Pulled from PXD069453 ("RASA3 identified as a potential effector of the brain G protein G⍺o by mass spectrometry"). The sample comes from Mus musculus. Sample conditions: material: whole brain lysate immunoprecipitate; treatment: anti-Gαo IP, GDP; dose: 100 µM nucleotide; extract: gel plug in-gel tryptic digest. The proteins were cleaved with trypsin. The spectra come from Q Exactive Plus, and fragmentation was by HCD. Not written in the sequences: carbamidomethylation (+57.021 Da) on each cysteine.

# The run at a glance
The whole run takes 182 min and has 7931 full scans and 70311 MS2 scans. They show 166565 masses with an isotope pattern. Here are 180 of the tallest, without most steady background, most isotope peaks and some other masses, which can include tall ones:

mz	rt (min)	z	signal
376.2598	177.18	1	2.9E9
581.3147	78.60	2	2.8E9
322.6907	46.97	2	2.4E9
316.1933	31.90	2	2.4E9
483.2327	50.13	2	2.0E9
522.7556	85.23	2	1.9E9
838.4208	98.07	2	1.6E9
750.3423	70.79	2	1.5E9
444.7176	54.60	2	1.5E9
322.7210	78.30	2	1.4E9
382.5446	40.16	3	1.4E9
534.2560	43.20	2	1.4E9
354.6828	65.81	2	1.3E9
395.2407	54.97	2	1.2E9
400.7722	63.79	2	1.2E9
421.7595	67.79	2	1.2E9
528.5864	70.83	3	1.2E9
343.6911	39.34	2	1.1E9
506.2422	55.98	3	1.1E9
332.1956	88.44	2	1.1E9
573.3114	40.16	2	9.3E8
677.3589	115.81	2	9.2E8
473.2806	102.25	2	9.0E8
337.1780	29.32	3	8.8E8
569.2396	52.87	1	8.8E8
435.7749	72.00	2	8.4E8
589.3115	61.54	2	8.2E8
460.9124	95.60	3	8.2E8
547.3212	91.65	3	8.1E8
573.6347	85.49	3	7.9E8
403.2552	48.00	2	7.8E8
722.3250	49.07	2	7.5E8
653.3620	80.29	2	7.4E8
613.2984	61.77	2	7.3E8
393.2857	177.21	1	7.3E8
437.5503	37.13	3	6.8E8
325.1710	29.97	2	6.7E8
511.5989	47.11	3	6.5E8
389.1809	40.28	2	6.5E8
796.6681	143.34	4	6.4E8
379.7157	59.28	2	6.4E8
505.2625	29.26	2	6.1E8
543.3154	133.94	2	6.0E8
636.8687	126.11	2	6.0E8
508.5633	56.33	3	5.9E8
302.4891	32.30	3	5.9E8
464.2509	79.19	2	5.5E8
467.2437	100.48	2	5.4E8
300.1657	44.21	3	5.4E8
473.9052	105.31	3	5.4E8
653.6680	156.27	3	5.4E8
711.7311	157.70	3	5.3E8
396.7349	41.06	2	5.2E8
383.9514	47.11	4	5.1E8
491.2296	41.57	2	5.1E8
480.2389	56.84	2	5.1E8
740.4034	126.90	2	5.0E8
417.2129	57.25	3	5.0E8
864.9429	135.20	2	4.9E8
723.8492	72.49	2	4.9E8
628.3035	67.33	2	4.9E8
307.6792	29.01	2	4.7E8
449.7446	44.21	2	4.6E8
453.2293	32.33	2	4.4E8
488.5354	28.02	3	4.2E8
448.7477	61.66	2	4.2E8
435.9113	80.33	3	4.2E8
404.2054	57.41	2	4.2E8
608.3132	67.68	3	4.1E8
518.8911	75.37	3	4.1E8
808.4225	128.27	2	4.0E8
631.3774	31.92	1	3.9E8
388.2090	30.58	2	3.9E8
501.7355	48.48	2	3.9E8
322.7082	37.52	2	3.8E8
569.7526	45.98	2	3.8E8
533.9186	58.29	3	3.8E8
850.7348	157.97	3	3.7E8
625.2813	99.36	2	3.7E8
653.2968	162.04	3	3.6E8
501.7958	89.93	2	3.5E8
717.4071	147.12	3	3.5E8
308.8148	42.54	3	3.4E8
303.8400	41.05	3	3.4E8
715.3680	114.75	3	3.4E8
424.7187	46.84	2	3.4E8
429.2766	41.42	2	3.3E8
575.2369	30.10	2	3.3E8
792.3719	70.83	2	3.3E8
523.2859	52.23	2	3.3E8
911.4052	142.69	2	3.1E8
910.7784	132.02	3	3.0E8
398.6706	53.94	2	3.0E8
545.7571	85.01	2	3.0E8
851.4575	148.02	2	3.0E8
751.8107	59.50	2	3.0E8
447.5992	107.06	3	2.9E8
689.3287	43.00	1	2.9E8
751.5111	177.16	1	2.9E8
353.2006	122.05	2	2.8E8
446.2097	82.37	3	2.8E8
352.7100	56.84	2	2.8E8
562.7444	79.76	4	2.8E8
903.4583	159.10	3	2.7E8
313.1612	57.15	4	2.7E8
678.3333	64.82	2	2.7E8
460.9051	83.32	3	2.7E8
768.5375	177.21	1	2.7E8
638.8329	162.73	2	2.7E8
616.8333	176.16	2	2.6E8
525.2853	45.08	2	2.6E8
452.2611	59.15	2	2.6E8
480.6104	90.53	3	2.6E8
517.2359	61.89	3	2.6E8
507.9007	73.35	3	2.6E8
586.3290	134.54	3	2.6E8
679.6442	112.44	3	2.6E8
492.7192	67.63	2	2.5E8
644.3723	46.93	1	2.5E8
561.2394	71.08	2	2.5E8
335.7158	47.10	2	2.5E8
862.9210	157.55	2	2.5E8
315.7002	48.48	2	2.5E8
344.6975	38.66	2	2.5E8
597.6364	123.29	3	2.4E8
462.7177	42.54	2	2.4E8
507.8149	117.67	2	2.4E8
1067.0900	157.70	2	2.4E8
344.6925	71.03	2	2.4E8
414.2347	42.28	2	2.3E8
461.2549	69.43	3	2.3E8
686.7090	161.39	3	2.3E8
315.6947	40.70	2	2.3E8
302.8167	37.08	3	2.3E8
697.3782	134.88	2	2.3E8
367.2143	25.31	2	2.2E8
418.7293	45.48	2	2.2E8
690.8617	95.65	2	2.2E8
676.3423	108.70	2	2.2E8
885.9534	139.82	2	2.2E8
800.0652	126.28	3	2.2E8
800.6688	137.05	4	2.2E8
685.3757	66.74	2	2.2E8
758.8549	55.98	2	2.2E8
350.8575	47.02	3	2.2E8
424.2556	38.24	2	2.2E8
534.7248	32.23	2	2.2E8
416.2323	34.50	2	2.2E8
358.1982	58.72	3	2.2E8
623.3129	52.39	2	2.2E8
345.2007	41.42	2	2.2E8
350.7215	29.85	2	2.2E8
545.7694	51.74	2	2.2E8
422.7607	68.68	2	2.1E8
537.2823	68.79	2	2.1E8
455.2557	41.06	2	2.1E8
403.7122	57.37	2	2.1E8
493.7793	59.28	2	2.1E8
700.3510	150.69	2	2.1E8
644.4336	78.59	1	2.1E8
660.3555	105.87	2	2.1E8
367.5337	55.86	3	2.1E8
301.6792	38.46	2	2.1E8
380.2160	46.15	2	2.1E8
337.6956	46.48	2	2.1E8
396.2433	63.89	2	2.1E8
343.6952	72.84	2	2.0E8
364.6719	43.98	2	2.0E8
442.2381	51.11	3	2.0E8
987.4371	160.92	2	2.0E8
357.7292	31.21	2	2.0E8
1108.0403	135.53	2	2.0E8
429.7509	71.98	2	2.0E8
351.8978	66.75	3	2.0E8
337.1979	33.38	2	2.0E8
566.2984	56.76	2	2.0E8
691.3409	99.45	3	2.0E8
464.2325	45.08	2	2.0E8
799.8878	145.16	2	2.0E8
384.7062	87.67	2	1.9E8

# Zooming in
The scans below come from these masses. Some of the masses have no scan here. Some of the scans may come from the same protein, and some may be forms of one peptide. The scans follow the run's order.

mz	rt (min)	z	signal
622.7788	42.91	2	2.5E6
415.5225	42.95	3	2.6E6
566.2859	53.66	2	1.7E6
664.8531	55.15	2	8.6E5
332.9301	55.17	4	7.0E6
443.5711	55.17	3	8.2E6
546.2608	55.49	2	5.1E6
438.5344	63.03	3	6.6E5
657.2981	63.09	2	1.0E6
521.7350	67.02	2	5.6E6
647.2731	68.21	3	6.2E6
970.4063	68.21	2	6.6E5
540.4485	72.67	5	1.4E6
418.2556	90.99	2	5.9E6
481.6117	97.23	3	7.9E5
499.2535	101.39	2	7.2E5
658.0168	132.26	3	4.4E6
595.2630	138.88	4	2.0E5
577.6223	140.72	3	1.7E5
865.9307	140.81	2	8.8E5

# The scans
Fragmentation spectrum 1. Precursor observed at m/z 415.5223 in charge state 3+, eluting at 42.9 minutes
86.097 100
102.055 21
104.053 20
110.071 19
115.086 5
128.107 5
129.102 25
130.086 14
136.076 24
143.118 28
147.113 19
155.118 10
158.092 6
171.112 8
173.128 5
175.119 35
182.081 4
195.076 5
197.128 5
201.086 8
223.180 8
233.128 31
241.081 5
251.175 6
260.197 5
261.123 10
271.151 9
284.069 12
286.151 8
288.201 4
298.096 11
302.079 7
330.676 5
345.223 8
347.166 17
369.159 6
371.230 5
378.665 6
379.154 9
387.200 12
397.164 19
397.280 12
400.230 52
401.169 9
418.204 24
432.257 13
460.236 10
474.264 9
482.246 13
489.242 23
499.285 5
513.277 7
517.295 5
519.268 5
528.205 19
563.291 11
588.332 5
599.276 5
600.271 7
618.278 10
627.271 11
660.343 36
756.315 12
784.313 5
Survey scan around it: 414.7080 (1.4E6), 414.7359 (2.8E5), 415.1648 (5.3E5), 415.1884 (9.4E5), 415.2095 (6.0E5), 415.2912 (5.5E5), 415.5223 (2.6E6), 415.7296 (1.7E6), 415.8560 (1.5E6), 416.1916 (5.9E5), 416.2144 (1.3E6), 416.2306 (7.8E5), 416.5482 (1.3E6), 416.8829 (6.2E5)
Fragment annotation: 102.055: imm. E; 104.053: imm. M; 110.071: imm. H; 158.092: y1-NH3; 175.119: y1; 298.096: b2; 347.166: y3; 378.665: b6++; 379.154: b3-H2O; 397.164: b3; 418.204: y4; 489.242: y5; 528.205: b4; 599.276: a5; 600.271: y6-H2O; 618.278: y6; 627.271: b5; 756.315: b6
Candidate sequences:
* HCVMVEAAGDR: 0.99
Protein: Chaperone Ric-8A (Ric8a, Q3TIR3)

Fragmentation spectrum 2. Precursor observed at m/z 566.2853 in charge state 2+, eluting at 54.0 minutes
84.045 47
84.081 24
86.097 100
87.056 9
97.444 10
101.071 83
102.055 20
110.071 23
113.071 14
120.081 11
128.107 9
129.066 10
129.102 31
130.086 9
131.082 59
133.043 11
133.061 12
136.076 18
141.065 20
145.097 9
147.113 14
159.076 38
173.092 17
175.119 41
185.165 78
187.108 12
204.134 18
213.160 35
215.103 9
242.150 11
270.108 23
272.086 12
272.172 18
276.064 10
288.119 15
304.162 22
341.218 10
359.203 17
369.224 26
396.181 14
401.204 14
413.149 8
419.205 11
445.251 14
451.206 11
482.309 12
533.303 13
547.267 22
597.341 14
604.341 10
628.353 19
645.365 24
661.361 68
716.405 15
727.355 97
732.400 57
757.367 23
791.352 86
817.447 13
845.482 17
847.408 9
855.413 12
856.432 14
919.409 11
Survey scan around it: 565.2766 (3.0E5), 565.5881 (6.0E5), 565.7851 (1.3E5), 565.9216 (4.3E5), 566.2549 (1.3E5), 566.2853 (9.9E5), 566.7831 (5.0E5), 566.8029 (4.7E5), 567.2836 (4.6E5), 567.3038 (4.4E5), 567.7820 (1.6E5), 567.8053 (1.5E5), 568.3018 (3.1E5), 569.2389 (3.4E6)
Fragment annotation: 84.045: imm. Q-NH3; 86.097: imm. L/I; 101.071: imm. Q; 175.119: y1; 185.165: a2; 213.160: b2; 272.172: y2; 341.218: b3; 359.203: y3; 396.181: y7++; 451.206: y8-H2O++; 547.267: y5; 727.355: y7-CH4SO; 791.352: y7; 855.413: y8-CH4SO; 919.409: y8
Candidate sequences:
* VIQPM[Oxidation]GMSPR: 0.98
Protein: Chaperone Ric-8A (Ric8a, Q3TIR3)
Probable co-eluting peptide: GTELAGATVTGR/2 at m/z 566.80, with 159.076: b2; 288.119: b3; 401.204: b4; 533.303: y5; 604.341: y6; 661.361: y7; 732.400: y8; 845.482: y9

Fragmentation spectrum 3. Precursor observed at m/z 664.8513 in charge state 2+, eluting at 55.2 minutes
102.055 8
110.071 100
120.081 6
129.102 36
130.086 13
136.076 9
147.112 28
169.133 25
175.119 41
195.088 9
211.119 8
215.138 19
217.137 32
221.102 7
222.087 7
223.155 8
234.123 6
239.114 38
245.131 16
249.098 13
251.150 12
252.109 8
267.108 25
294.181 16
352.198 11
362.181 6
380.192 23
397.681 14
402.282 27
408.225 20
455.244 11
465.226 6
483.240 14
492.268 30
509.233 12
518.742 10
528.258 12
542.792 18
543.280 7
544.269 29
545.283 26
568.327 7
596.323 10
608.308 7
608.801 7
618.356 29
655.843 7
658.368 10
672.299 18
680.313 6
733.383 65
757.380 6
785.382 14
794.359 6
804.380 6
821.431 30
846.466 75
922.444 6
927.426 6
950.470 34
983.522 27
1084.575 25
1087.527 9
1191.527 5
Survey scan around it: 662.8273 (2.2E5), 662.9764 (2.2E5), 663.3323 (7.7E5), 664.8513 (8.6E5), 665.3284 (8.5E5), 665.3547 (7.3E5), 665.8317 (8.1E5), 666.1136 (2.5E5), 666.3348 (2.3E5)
Fragment annotation: 110.071: imm. H; 175.119: y1; 211.119: internal TH-CO; 217.137: a2; 221.102: internal TH-H2O; 223.155: internal HL-CO; 239.114: internal TH; 245.131: b2; 251.150: internal HL; 352.198: internal THL; 402.282: y3; 455.244: a4; 465.226: b4-H2O; 483.240: b4; 492.268: y8++; 542.792: y9++; 568.327: a5; 596.323: b5; 608.308: y10++; 618.356: y5; 655.843: precursor-H2O++; 733.383: y6; 846.466: y7; 927.426: b8; 983.522: y8; 1084.575: y9
Candidate sequences:
* LMTHLDTDVKR: 0.99
Protein: Chaperone Ric-8A (Ric8a, Q3TIR3)

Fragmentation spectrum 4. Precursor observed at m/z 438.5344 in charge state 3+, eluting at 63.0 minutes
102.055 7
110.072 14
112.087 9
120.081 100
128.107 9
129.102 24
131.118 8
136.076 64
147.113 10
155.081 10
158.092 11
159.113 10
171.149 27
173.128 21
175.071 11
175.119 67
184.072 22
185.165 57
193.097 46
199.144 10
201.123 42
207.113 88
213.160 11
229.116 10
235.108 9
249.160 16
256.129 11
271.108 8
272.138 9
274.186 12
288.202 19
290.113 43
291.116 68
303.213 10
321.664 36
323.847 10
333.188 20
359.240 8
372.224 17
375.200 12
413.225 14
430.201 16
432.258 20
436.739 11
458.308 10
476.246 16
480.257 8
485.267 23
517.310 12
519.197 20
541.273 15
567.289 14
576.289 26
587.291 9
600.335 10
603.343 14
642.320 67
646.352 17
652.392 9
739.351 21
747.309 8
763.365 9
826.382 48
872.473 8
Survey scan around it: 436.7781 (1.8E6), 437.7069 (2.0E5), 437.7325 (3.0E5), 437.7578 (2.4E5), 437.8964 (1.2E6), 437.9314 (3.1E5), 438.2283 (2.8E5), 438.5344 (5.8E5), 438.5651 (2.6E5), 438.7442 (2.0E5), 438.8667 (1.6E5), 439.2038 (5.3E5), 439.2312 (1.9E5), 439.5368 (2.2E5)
Fragment annotation: 112.087: imm. R-NH3; 120.081: imm. F; 158.092: y1-NH3; 175.119: y1; 272.138: b2; 333.188: y3; 480.257: y4; 519.197: b4; 567.289: y5; 747.309: b6
Candidate sequences:
* DRSCLDSFASR: 0.99
Protein: Chaperone Ric-8A (Ric8a, Q3TIR3)

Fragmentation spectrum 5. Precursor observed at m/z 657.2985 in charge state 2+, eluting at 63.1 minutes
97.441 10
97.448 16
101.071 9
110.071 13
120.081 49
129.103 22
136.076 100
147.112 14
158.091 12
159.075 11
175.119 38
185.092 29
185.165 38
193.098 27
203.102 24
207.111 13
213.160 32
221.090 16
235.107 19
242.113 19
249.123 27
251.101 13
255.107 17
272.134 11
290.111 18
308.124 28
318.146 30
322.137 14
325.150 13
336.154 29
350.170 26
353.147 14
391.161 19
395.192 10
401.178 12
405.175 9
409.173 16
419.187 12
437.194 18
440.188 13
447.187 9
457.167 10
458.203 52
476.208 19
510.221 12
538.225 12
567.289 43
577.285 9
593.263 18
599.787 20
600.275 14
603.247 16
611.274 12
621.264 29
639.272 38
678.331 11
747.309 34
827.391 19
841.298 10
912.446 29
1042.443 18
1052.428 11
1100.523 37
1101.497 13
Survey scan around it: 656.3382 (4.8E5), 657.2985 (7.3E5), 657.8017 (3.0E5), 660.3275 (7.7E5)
Same neutral mass as scan 4, at another charge and at about the same time. The peaks in common include scan 4's b2, b6, y1 and y5.
Fragment annotation: 120.081: imm. F; 158.091: y1-NH3; 175.119: y1; 255.107: b2-NH3; 272.134: b2; 567.289: y5; 599.787: y10++; 747.309: b6; 1042.443: y9; 1052.428: b9
Candidate sequences:
* DRSCLDSFASR: 0.99
Protein: Chaperone Ric-8A (Ric8a, Q3TIR3)

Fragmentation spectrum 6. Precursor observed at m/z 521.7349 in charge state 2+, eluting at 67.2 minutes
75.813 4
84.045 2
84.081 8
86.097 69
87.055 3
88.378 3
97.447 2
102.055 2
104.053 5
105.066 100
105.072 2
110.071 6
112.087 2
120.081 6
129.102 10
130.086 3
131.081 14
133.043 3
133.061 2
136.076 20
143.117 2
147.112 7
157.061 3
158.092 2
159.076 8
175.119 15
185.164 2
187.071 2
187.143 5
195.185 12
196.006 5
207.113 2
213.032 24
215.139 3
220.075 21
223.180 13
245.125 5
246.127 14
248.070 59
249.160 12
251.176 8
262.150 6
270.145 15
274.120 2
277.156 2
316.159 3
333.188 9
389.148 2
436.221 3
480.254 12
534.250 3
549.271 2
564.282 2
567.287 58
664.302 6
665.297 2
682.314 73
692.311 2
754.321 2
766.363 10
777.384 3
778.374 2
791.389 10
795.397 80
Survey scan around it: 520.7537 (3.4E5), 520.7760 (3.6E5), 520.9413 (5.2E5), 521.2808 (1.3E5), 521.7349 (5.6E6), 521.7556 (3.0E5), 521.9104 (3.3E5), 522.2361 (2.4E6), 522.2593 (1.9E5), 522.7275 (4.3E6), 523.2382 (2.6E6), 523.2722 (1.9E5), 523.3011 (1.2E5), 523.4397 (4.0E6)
Compared with scan 4, the neutral mass is about 271.13 Da lighter. The peaks in common include scan 4's y1, y3, y4 and y5. Shifted by that mass: scan 4's b4 to 248.070 (b2 here).
Fragment annotation: 86.097: imm. L/I; 112.087: imm. R-NH3; 120.081: imm. F; 131.081: internal AS-CO; 133.043: imm. C(cam); 158.092: y1-NH3; 159.076: internal AS; 175.119: y1; 220.075: a2; 245.125: y2-NH3; 246.127: internal CL-CO; 248.070: b2; 262.150: y2; 274.120: internal CL; 316.159: y3-NH3; 333.188: y3; 389.148: internal CLD; 480.254: y4; 549.271: y5-H2O; 567.287: y5; 664.302: y6-H2O; 682.314: y6; 777.384: y7-H2O; 778.374: y7-NH3; 795.397: y7
Candidate sequences:
* SCLDSFASR: 0.99
Protein: Chaperone Ric-8A (Ric8a, Q3TIR3)

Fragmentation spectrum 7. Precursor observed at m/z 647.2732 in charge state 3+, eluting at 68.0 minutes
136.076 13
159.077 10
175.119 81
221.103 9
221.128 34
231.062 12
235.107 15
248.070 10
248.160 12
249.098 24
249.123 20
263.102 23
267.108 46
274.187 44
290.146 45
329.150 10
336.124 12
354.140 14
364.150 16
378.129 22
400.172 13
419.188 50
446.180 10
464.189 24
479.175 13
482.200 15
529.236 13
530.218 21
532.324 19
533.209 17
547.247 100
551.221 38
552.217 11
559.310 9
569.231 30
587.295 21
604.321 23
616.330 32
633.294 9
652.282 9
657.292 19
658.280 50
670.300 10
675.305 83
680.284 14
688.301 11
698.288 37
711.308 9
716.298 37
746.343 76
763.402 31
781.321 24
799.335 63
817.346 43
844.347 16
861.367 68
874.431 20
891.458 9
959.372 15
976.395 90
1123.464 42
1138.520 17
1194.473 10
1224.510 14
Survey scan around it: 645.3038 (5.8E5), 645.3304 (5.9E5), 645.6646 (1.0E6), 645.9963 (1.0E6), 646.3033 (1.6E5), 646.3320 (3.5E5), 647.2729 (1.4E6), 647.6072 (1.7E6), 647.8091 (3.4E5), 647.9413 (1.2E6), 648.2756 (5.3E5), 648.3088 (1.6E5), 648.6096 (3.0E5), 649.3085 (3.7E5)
Fragment annotation: 175.119: y1; 221.128: internal FT-CO; 231.062: internal DD; 235.107: internal SF; 249.098: b2-H2O; 249.123: internal FT; 263.102: internal FD; 267.108: b2; 290.146: y2; 329.150: y5-H2O++; 354.140: b3; 364.150: internal TFD; 378.129: internal FDD; 400.172: b7-H2O++; 419.188: y3; 464.189: b4-H2O; 479.175: internal TFDD; 482.200: b4; 529.236: y4-H2O; 530.218: y4-NH3; 547.247: y4; 551.221: b5-H2O; 569.231: b5; 657.292: y5-H2O; 658.280: y5-NH3; 675.305: y5; 688.301: a6; 698.288: b6-H2O; 716.298: b6; 746.343: y6; 799.335: b7-H2O; 817.346: b7; 844.347: y7-NH3; 861.367: y7; 959.372: y8-NH3; 976.395: y8; 1123.464: y9; 1194.473: b10; 1224.510: y10
Candidate sequences:
* EHSQSFTFDDAQQEDR: 0.99
Protein: Chaperone Ric-8A (Ric8a, Q3TIR3)

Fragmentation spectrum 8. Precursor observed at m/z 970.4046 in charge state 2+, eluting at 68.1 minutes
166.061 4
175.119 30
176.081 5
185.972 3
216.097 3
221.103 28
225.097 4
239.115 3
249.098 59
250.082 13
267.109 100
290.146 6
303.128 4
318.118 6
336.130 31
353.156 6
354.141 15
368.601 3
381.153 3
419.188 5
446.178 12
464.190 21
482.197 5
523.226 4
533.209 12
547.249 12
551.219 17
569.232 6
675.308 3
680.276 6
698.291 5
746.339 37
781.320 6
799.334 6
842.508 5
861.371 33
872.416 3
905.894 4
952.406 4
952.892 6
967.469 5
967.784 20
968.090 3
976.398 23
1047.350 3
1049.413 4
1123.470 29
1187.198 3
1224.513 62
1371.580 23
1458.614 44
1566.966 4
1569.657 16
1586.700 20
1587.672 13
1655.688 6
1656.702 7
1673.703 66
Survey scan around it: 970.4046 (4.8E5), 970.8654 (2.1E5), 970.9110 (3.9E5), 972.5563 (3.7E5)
The same neutral mass as scan 7, at another charge and at about the same time. The peaks in common include that scan's y3, y4, y5, y6, y7, y8, y9 and y10.
Fragment annotation: 175.119: y1; 216.097: internal SQ; 225.097: internal HS; 239.115: a2; 249.098: b2-H2O; 267.109: b2; 290.146: y2; 303.128: internal SQS; 336.130: b3-H2O; 353.156: internal HSQ; 354.141: b3; 419.188: y3; 464.190: b4-H2O; 482.197: b4; 547.249: y4; 551.219: b5-H2O; 569.232: b5; 675.308: y5; 698.291: b6-H2O; 746.339: y6; 799.334: b7-H2O; 861.371: y7; 905.894: y15++; 976.398: y8; 1123.470: y9; 1224.513: y10; 1371.580: y11; 1458.614: y12; 1569.657: y13-NH3; 1655.688: y14-H2O; 1656.702: y14-H2O iso1; 1673.703: y14
Candidate sequences:
* EHSQSFTFDDAQQEDR: 0.99
Protein: Chaperone Ric-8A (Ric8a, Q3TIR3)

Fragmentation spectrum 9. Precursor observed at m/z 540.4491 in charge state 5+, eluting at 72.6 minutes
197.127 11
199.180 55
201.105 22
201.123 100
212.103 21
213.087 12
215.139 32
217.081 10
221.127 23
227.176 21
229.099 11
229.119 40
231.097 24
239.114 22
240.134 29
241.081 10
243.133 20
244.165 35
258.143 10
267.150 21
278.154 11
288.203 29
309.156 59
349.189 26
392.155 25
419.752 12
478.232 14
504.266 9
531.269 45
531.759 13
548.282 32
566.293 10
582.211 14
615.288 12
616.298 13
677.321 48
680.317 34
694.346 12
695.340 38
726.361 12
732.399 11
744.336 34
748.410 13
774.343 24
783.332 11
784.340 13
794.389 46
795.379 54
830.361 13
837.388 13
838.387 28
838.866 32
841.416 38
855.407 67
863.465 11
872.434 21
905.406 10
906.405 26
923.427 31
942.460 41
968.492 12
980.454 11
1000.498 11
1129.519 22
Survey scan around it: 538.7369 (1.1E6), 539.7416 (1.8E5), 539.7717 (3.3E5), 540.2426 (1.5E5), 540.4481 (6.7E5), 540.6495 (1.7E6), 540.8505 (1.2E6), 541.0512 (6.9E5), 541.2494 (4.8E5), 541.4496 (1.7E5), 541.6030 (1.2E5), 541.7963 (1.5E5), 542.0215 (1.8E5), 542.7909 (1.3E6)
Fragment annotation: 201.123: a2; 229.119: b2; 278.154: y2; 309.156: internal PPN; 349.189: y3; 478.232: y4; 566.293: b5-NH3; 615.288: y5; 680.317: y11++; 744.336: y6; 774.343: y13++; 794.389: b7; 830.361: y14-NH3++; 838.866: y14++; 855.407: y7-NH3; 872.434: y7; 1000.498: y8; 1129.519: y9
Candidate sequences:
* VEEKPPNPMEGMTEEQKEHEAMK: 0.99
Protein: Chaperone Ric-8A (Ric8a, Q3TIR3)

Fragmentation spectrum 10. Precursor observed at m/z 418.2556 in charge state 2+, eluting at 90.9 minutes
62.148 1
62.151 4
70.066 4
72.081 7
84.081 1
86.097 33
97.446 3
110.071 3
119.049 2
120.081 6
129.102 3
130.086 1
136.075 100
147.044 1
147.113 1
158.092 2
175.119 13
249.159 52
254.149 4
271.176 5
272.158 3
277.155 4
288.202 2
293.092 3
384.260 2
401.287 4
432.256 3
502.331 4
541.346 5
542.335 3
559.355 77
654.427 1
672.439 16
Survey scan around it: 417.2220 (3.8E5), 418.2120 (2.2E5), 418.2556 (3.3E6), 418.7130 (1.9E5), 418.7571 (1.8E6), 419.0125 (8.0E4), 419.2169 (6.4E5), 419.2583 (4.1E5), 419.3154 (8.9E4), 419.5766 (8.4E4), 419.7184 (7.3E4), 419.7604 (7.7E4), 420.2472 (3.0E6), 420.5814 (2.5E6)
Fragment annotation: 86.097: imm. L/I; 136.075: imm. Y; 158.092: y1-NH3; 175.119: y1; 249.159: a2; 254.149: internal LGT-H2O; 271.176: y2-NH3; 272.158: internal LGT; 277.155: b2; 288.202: y2; 384.260: y3-NH3; 401.287: y3; 502.331: y4; 541.346: y5-H2O; 559.355: y5; 654.427: y6-H2O; 672.439: y6
Candidate sequences:
* YLGTLLR: 0.98
Protein: Chaperone Ric-8A (Ric8a, Q3TIR3) (or a close relative)

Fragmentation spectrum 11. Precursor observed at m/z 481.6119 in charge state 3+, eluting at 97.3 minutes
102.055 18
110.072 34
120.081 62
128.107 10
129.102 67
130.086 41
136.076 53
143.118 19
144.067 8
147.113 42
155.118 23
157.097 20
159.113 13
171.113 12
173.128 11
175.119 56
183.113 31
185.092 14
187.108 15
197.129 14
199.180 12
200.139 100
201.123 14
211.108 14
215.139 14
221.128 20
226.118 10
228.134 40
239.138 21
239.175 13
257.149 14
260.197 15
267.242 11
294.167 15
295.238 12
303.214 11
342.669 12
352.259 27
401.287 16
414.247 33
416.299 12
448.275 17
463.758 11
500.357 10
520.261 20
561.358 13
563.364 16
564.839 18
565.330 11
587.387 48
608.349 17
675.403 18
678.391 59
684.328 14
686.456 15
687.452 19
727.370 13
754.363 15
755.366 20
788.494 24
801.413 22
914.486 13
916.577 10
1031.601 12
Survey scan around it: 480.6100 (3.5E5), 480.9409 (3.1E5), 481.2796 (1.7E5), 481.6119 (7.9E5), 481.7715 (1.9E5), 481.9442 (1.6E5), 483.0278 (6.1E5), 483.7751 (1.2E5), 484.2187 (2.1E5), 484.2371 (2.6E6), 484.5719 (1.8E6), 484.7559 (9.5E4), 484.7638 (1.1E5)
Fragment annotation: 129.102: y1-H2O; 130.086: y1-NH3; 147.113: y1; 200.139: a2; 211.108: b2-NH3; 228.134: b2; 260.197: y2; 448.275: y4; 561.358: y5; 564.839: y10++; 608.349: y11++; 675.403: y6; 788.494: y7; 916.577: y8; 1031.601: y9
Candidate sequences:
* NLSPDKINLSTLK: 0.99
Protein: Bridge-like lipid transfer protein family member 3B (Bltp3b, A2RSJ4)

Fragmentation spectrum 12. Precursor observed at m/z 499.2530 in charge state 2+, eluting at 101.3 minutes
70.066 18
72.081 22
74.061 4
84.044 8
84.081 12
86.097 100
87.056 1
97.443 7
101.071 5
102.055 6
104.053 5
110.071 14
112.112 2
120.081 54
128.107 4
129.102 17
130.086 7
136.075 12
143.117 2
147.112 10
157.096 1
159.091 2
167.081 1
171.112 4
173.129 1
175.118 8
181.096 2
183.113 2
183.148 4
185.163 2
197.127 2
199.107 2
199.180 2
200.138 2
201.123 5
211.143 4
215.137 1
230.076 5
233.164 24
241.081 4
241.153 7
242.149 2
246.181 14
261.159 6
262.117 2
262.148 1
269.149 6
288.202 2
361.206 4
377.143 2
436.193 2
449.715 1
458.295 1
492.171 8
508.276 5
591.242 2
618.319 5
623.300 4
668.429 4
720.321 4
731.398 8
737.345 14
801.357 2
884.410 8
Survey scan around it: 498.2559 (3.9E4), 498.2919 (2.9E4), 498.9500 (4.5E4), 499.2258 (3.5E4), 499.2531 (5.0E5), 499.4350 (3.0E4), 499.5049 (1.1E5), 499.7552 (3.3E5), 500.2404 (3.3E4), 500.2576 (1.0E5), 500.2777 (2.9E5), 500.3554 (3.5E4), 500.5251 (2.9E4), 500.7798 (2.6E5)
Fragment annotation: 72.081: imm. V; 84.081: imm. K-NH3; 86.097: imm. L/I; 87.056: imm. N; 120.081: imm. F; 129.102: y1-H2O; 130.086: y1-NH3; 147.112: y1; 230.076: internal ND; 233.164: a2; 246.181: y2; 261.159: b2; 262.117: internal FN; 361.206: y3; 377.143: internal FND; 492.171: internal NDFD; 508.276: y4; 623.300: y5; 720.321: y6-NH3; 737.345: y6; 884.410: y7
Candidate sequences:
* LFNDFDVK: 0.99
Protein: Bridge-like lipid transfer protein family member 3B (Bltp3b, A2RSJ4)

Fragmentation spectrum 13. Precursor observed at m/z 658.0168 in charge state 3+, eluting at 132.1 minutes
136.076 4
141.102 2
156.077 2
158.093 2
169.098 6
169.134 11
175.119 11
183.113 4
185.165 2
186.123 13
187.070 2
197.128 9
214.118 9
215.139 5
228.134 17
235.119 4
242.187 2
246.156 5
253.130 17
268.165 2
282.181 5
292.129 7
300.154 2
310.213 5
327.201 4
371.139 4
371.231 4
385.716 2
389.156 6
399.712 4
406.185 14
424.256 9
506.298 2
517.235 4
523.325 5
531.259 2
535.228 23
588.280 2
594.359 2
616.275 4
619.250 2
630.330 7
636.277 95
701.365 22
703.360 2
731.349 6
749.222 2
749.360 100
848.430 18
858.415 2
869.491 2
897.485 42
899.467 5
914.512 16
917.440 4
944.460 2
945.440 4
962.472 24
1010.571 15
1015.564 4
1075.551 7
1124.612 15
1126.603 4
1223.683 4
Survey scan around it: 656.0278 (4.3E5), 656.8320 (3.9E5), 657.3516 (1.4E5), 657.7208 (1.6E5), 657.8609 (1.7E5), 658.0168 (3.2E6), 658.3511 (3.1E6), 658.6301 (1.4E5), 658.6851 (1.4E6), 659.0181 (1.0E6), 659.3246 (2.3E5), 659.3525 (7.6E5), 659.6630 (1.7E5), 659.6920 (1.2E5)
Fragment annotation: 141.102: internal AP-CO; 158.093: y1-NH3; 169.098: internal AP; 169.134: internal PV-CO; 175.119: y1; 186.123: internal NV-CO; 197.128: internal PV; 214.118: internal NV; 215.139: internal LT; 228.134: internal LN; 242.187: b2; 246.156: y2; 268.165: internal VAP; 310.213: internal PVL; 327.201: internal VLN; 371.231: b3; 389.156: y3-NH3; 399.712: b7++; 406.185: y3; 424.256: internal PVLN; 523.325: internal PVLNV; 531.259: b4; 535.228: y4; 619.250: y5-NH3; 630.330: b5; 636.277: y5; 701.365: b6; 731.349: y6-H2O; 749.360: y6; 848.430: y7; 869.491: a8; 897.485: b8; 899.467: b16++; 944.460: y8-H2O; 945.440: y8-NH3; 962.472: y8; 1010.571: b9; 1075.551: y9; 1124.612: b10; 1223.683: b11
Candidate sequences:
* LKECVAPVLNVLTECAR: 0.99
Protein: Chaperone Ric-8A (Ric8a, Q3TIR3)

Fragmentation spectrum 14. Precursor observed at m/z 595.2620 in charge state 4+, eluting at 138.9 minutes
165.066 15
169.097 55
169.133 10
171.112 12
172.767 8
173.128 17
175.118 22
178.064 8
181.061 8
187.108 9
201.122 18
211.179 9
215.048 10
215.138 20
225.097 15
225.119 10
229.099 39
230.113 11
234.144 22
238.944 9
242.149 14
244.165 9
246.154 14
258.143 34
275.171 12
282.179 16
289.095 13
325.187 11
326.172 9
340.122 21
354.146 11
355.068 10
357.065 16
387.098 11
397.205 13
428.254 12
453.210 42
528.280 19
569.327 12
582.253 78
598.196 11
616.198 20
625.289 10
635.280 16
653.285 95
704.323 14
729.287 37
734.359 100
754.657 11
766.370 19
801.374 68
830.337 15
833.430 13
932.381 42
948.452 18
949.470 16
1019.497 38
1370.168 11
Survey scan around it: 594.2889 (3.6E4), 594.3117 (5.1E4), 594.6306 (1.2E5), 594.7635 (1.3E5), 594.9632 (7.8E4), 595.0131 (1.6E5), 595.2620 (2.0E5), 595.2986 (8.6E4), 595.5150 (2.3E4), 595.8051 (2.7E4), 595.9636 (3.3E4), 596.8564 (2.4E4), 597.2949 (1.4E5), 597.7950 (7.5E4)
Fragment annotation: 225.097: b2; 234.144: y2; 340.122: b3; 453.210: b4; 528.280: y4; 582.253: b5; 625.289: y5-H2O; 635.280: b6-H2O; 653.285: b6; 766.370: b7; 932.381: y7
Candidate sequences:
* HSDLEALCQDFKECDFFSK at M+2: 0.95
Protein: Bridge-like lipid transfer protein family member 3B (Bltp3b, A2RSJ4)

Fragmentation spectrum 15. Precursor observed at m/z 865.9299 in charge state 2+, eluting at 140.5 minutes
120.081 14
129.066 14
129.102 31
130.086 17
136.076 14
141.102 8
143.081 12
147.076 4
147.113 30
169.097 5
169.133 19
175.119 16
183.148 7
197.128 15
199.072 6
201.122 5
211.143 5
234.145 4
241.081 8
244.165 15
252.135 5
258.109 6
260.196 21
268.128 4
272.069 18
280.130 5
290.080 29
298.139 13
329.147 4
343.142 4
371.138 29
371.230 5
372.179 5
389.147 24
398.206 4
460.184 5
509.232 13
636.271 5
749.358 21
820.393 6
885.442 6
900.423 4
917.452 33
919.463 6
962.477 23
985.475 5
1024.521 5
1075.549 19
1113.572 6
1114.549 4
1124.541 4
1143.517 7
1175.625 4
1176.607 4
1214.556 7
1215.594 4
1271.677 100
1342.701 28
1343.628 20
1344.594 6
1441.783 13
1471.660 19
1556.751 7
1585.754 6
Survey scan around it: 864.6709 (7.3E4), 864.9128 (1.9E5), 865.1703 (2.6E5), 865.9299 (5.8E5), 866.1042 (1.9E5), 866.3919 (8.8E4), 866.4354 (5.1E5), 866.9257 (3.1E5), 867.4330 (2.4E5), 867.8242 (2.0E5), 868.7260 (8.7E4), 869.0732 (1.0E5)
Compared with scan 13, this peptide measures about 241.18 Da lighter. Recurring here: that scan's y1, y5, y6, y8 and y9. Shifted by that mass: scan 13's b4 to 290.080 (b2 here), b5 to 389.147 (b3 here), b6 to 460.184 (b4 here).
Fragment annotation: 141.102: internal AP-CO; 169.097: internal AP; 169.133: internal PV-CO; 175.119: y1; 197.128: internal PV; 272.069: b2-H2O; 290.080: b2; 371.138: b3-H2O; 389.147: b3; 460.184: b4; 636.271: y5; 749.358: y6; 962.477: y8; 1075.549: y9; 1271.677: y11; 1342.701: y12; 1441.783: y13; 1556.751: b14
Candidate sequences:
* ECVAPVLNVLTECAR: 0.99
Protein: Chaperone Ric-8A (Ric8a, Q3TIR3)

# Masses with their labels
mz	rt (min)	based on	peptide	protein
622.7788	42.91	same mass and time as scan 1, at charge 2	HCVMVEAAGDR	Ric8a
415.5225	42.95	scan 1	HCVMVEAAGDR	Ric8a
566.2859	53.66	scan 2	VIQPM[Oxidation]GMSPR	Ric8a
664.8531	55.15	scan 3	LMTHLDTDVKR	Ric8a
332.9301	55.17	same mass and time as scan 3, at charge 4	LMTHLDTDVKR	Ric8a
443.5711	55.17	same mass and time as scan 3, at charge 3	LMTHLDTDVKR	Ric8a
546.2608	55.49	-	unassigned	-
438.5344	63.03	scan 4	DRSCLDSFASR	Ric8a
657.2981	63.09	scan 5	DRSCLDSFASR	Ric8a
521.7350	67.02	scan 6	SCLDSFASR	Ric8a
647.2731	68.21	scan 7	EHSQSFTFDDAQQEDR	Ric8a
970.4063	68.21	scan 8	EHSQSFTFDDAQQEDR	Ric8a
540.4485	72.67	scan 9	VEEKPPNPMEGMTEEQKEHEAMK	Ric8a
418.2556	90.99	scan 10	YLGTLLR	Ric8a (or a close relative)
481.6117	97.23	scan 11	NLSPDKINLSTLK	Bltp3b
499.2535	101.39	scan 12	LFNDFDVK	Bltp3b
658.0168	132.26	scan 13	LKECVAPVLNVLTECAR	Ric8a
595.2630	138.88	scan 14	HSDLEALCQDFKECDFFSK at M+2	Bltp3b
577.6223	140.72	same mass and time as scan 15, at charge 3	ECVAPVLNVLTECAR	Ric8a
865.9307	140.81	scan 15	ECVAPVLNVLTECAR	Ric8a

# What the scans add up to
- Scans 1, 2, 3, 4, 5, 6, 7, 8, 9, 10, 13 and 15: 10 peptides of Chaperone Ric-8A (Ric8a, Q3TIR3). These scans cover residues 28-43, 76-86, 249-266, 326-342, 379-389, 459-481 and 494-503 of its 530 residues. 1 of the peptides could also come from a close relative.
- Scans 11, 12 and 14: 3 peptides of Bridge-like lipid transfer protein family member 3B (Bltp3b, A2RSJ4). These scans cover residues 19-31, 309-316 and 620-638 of its 1457 residues.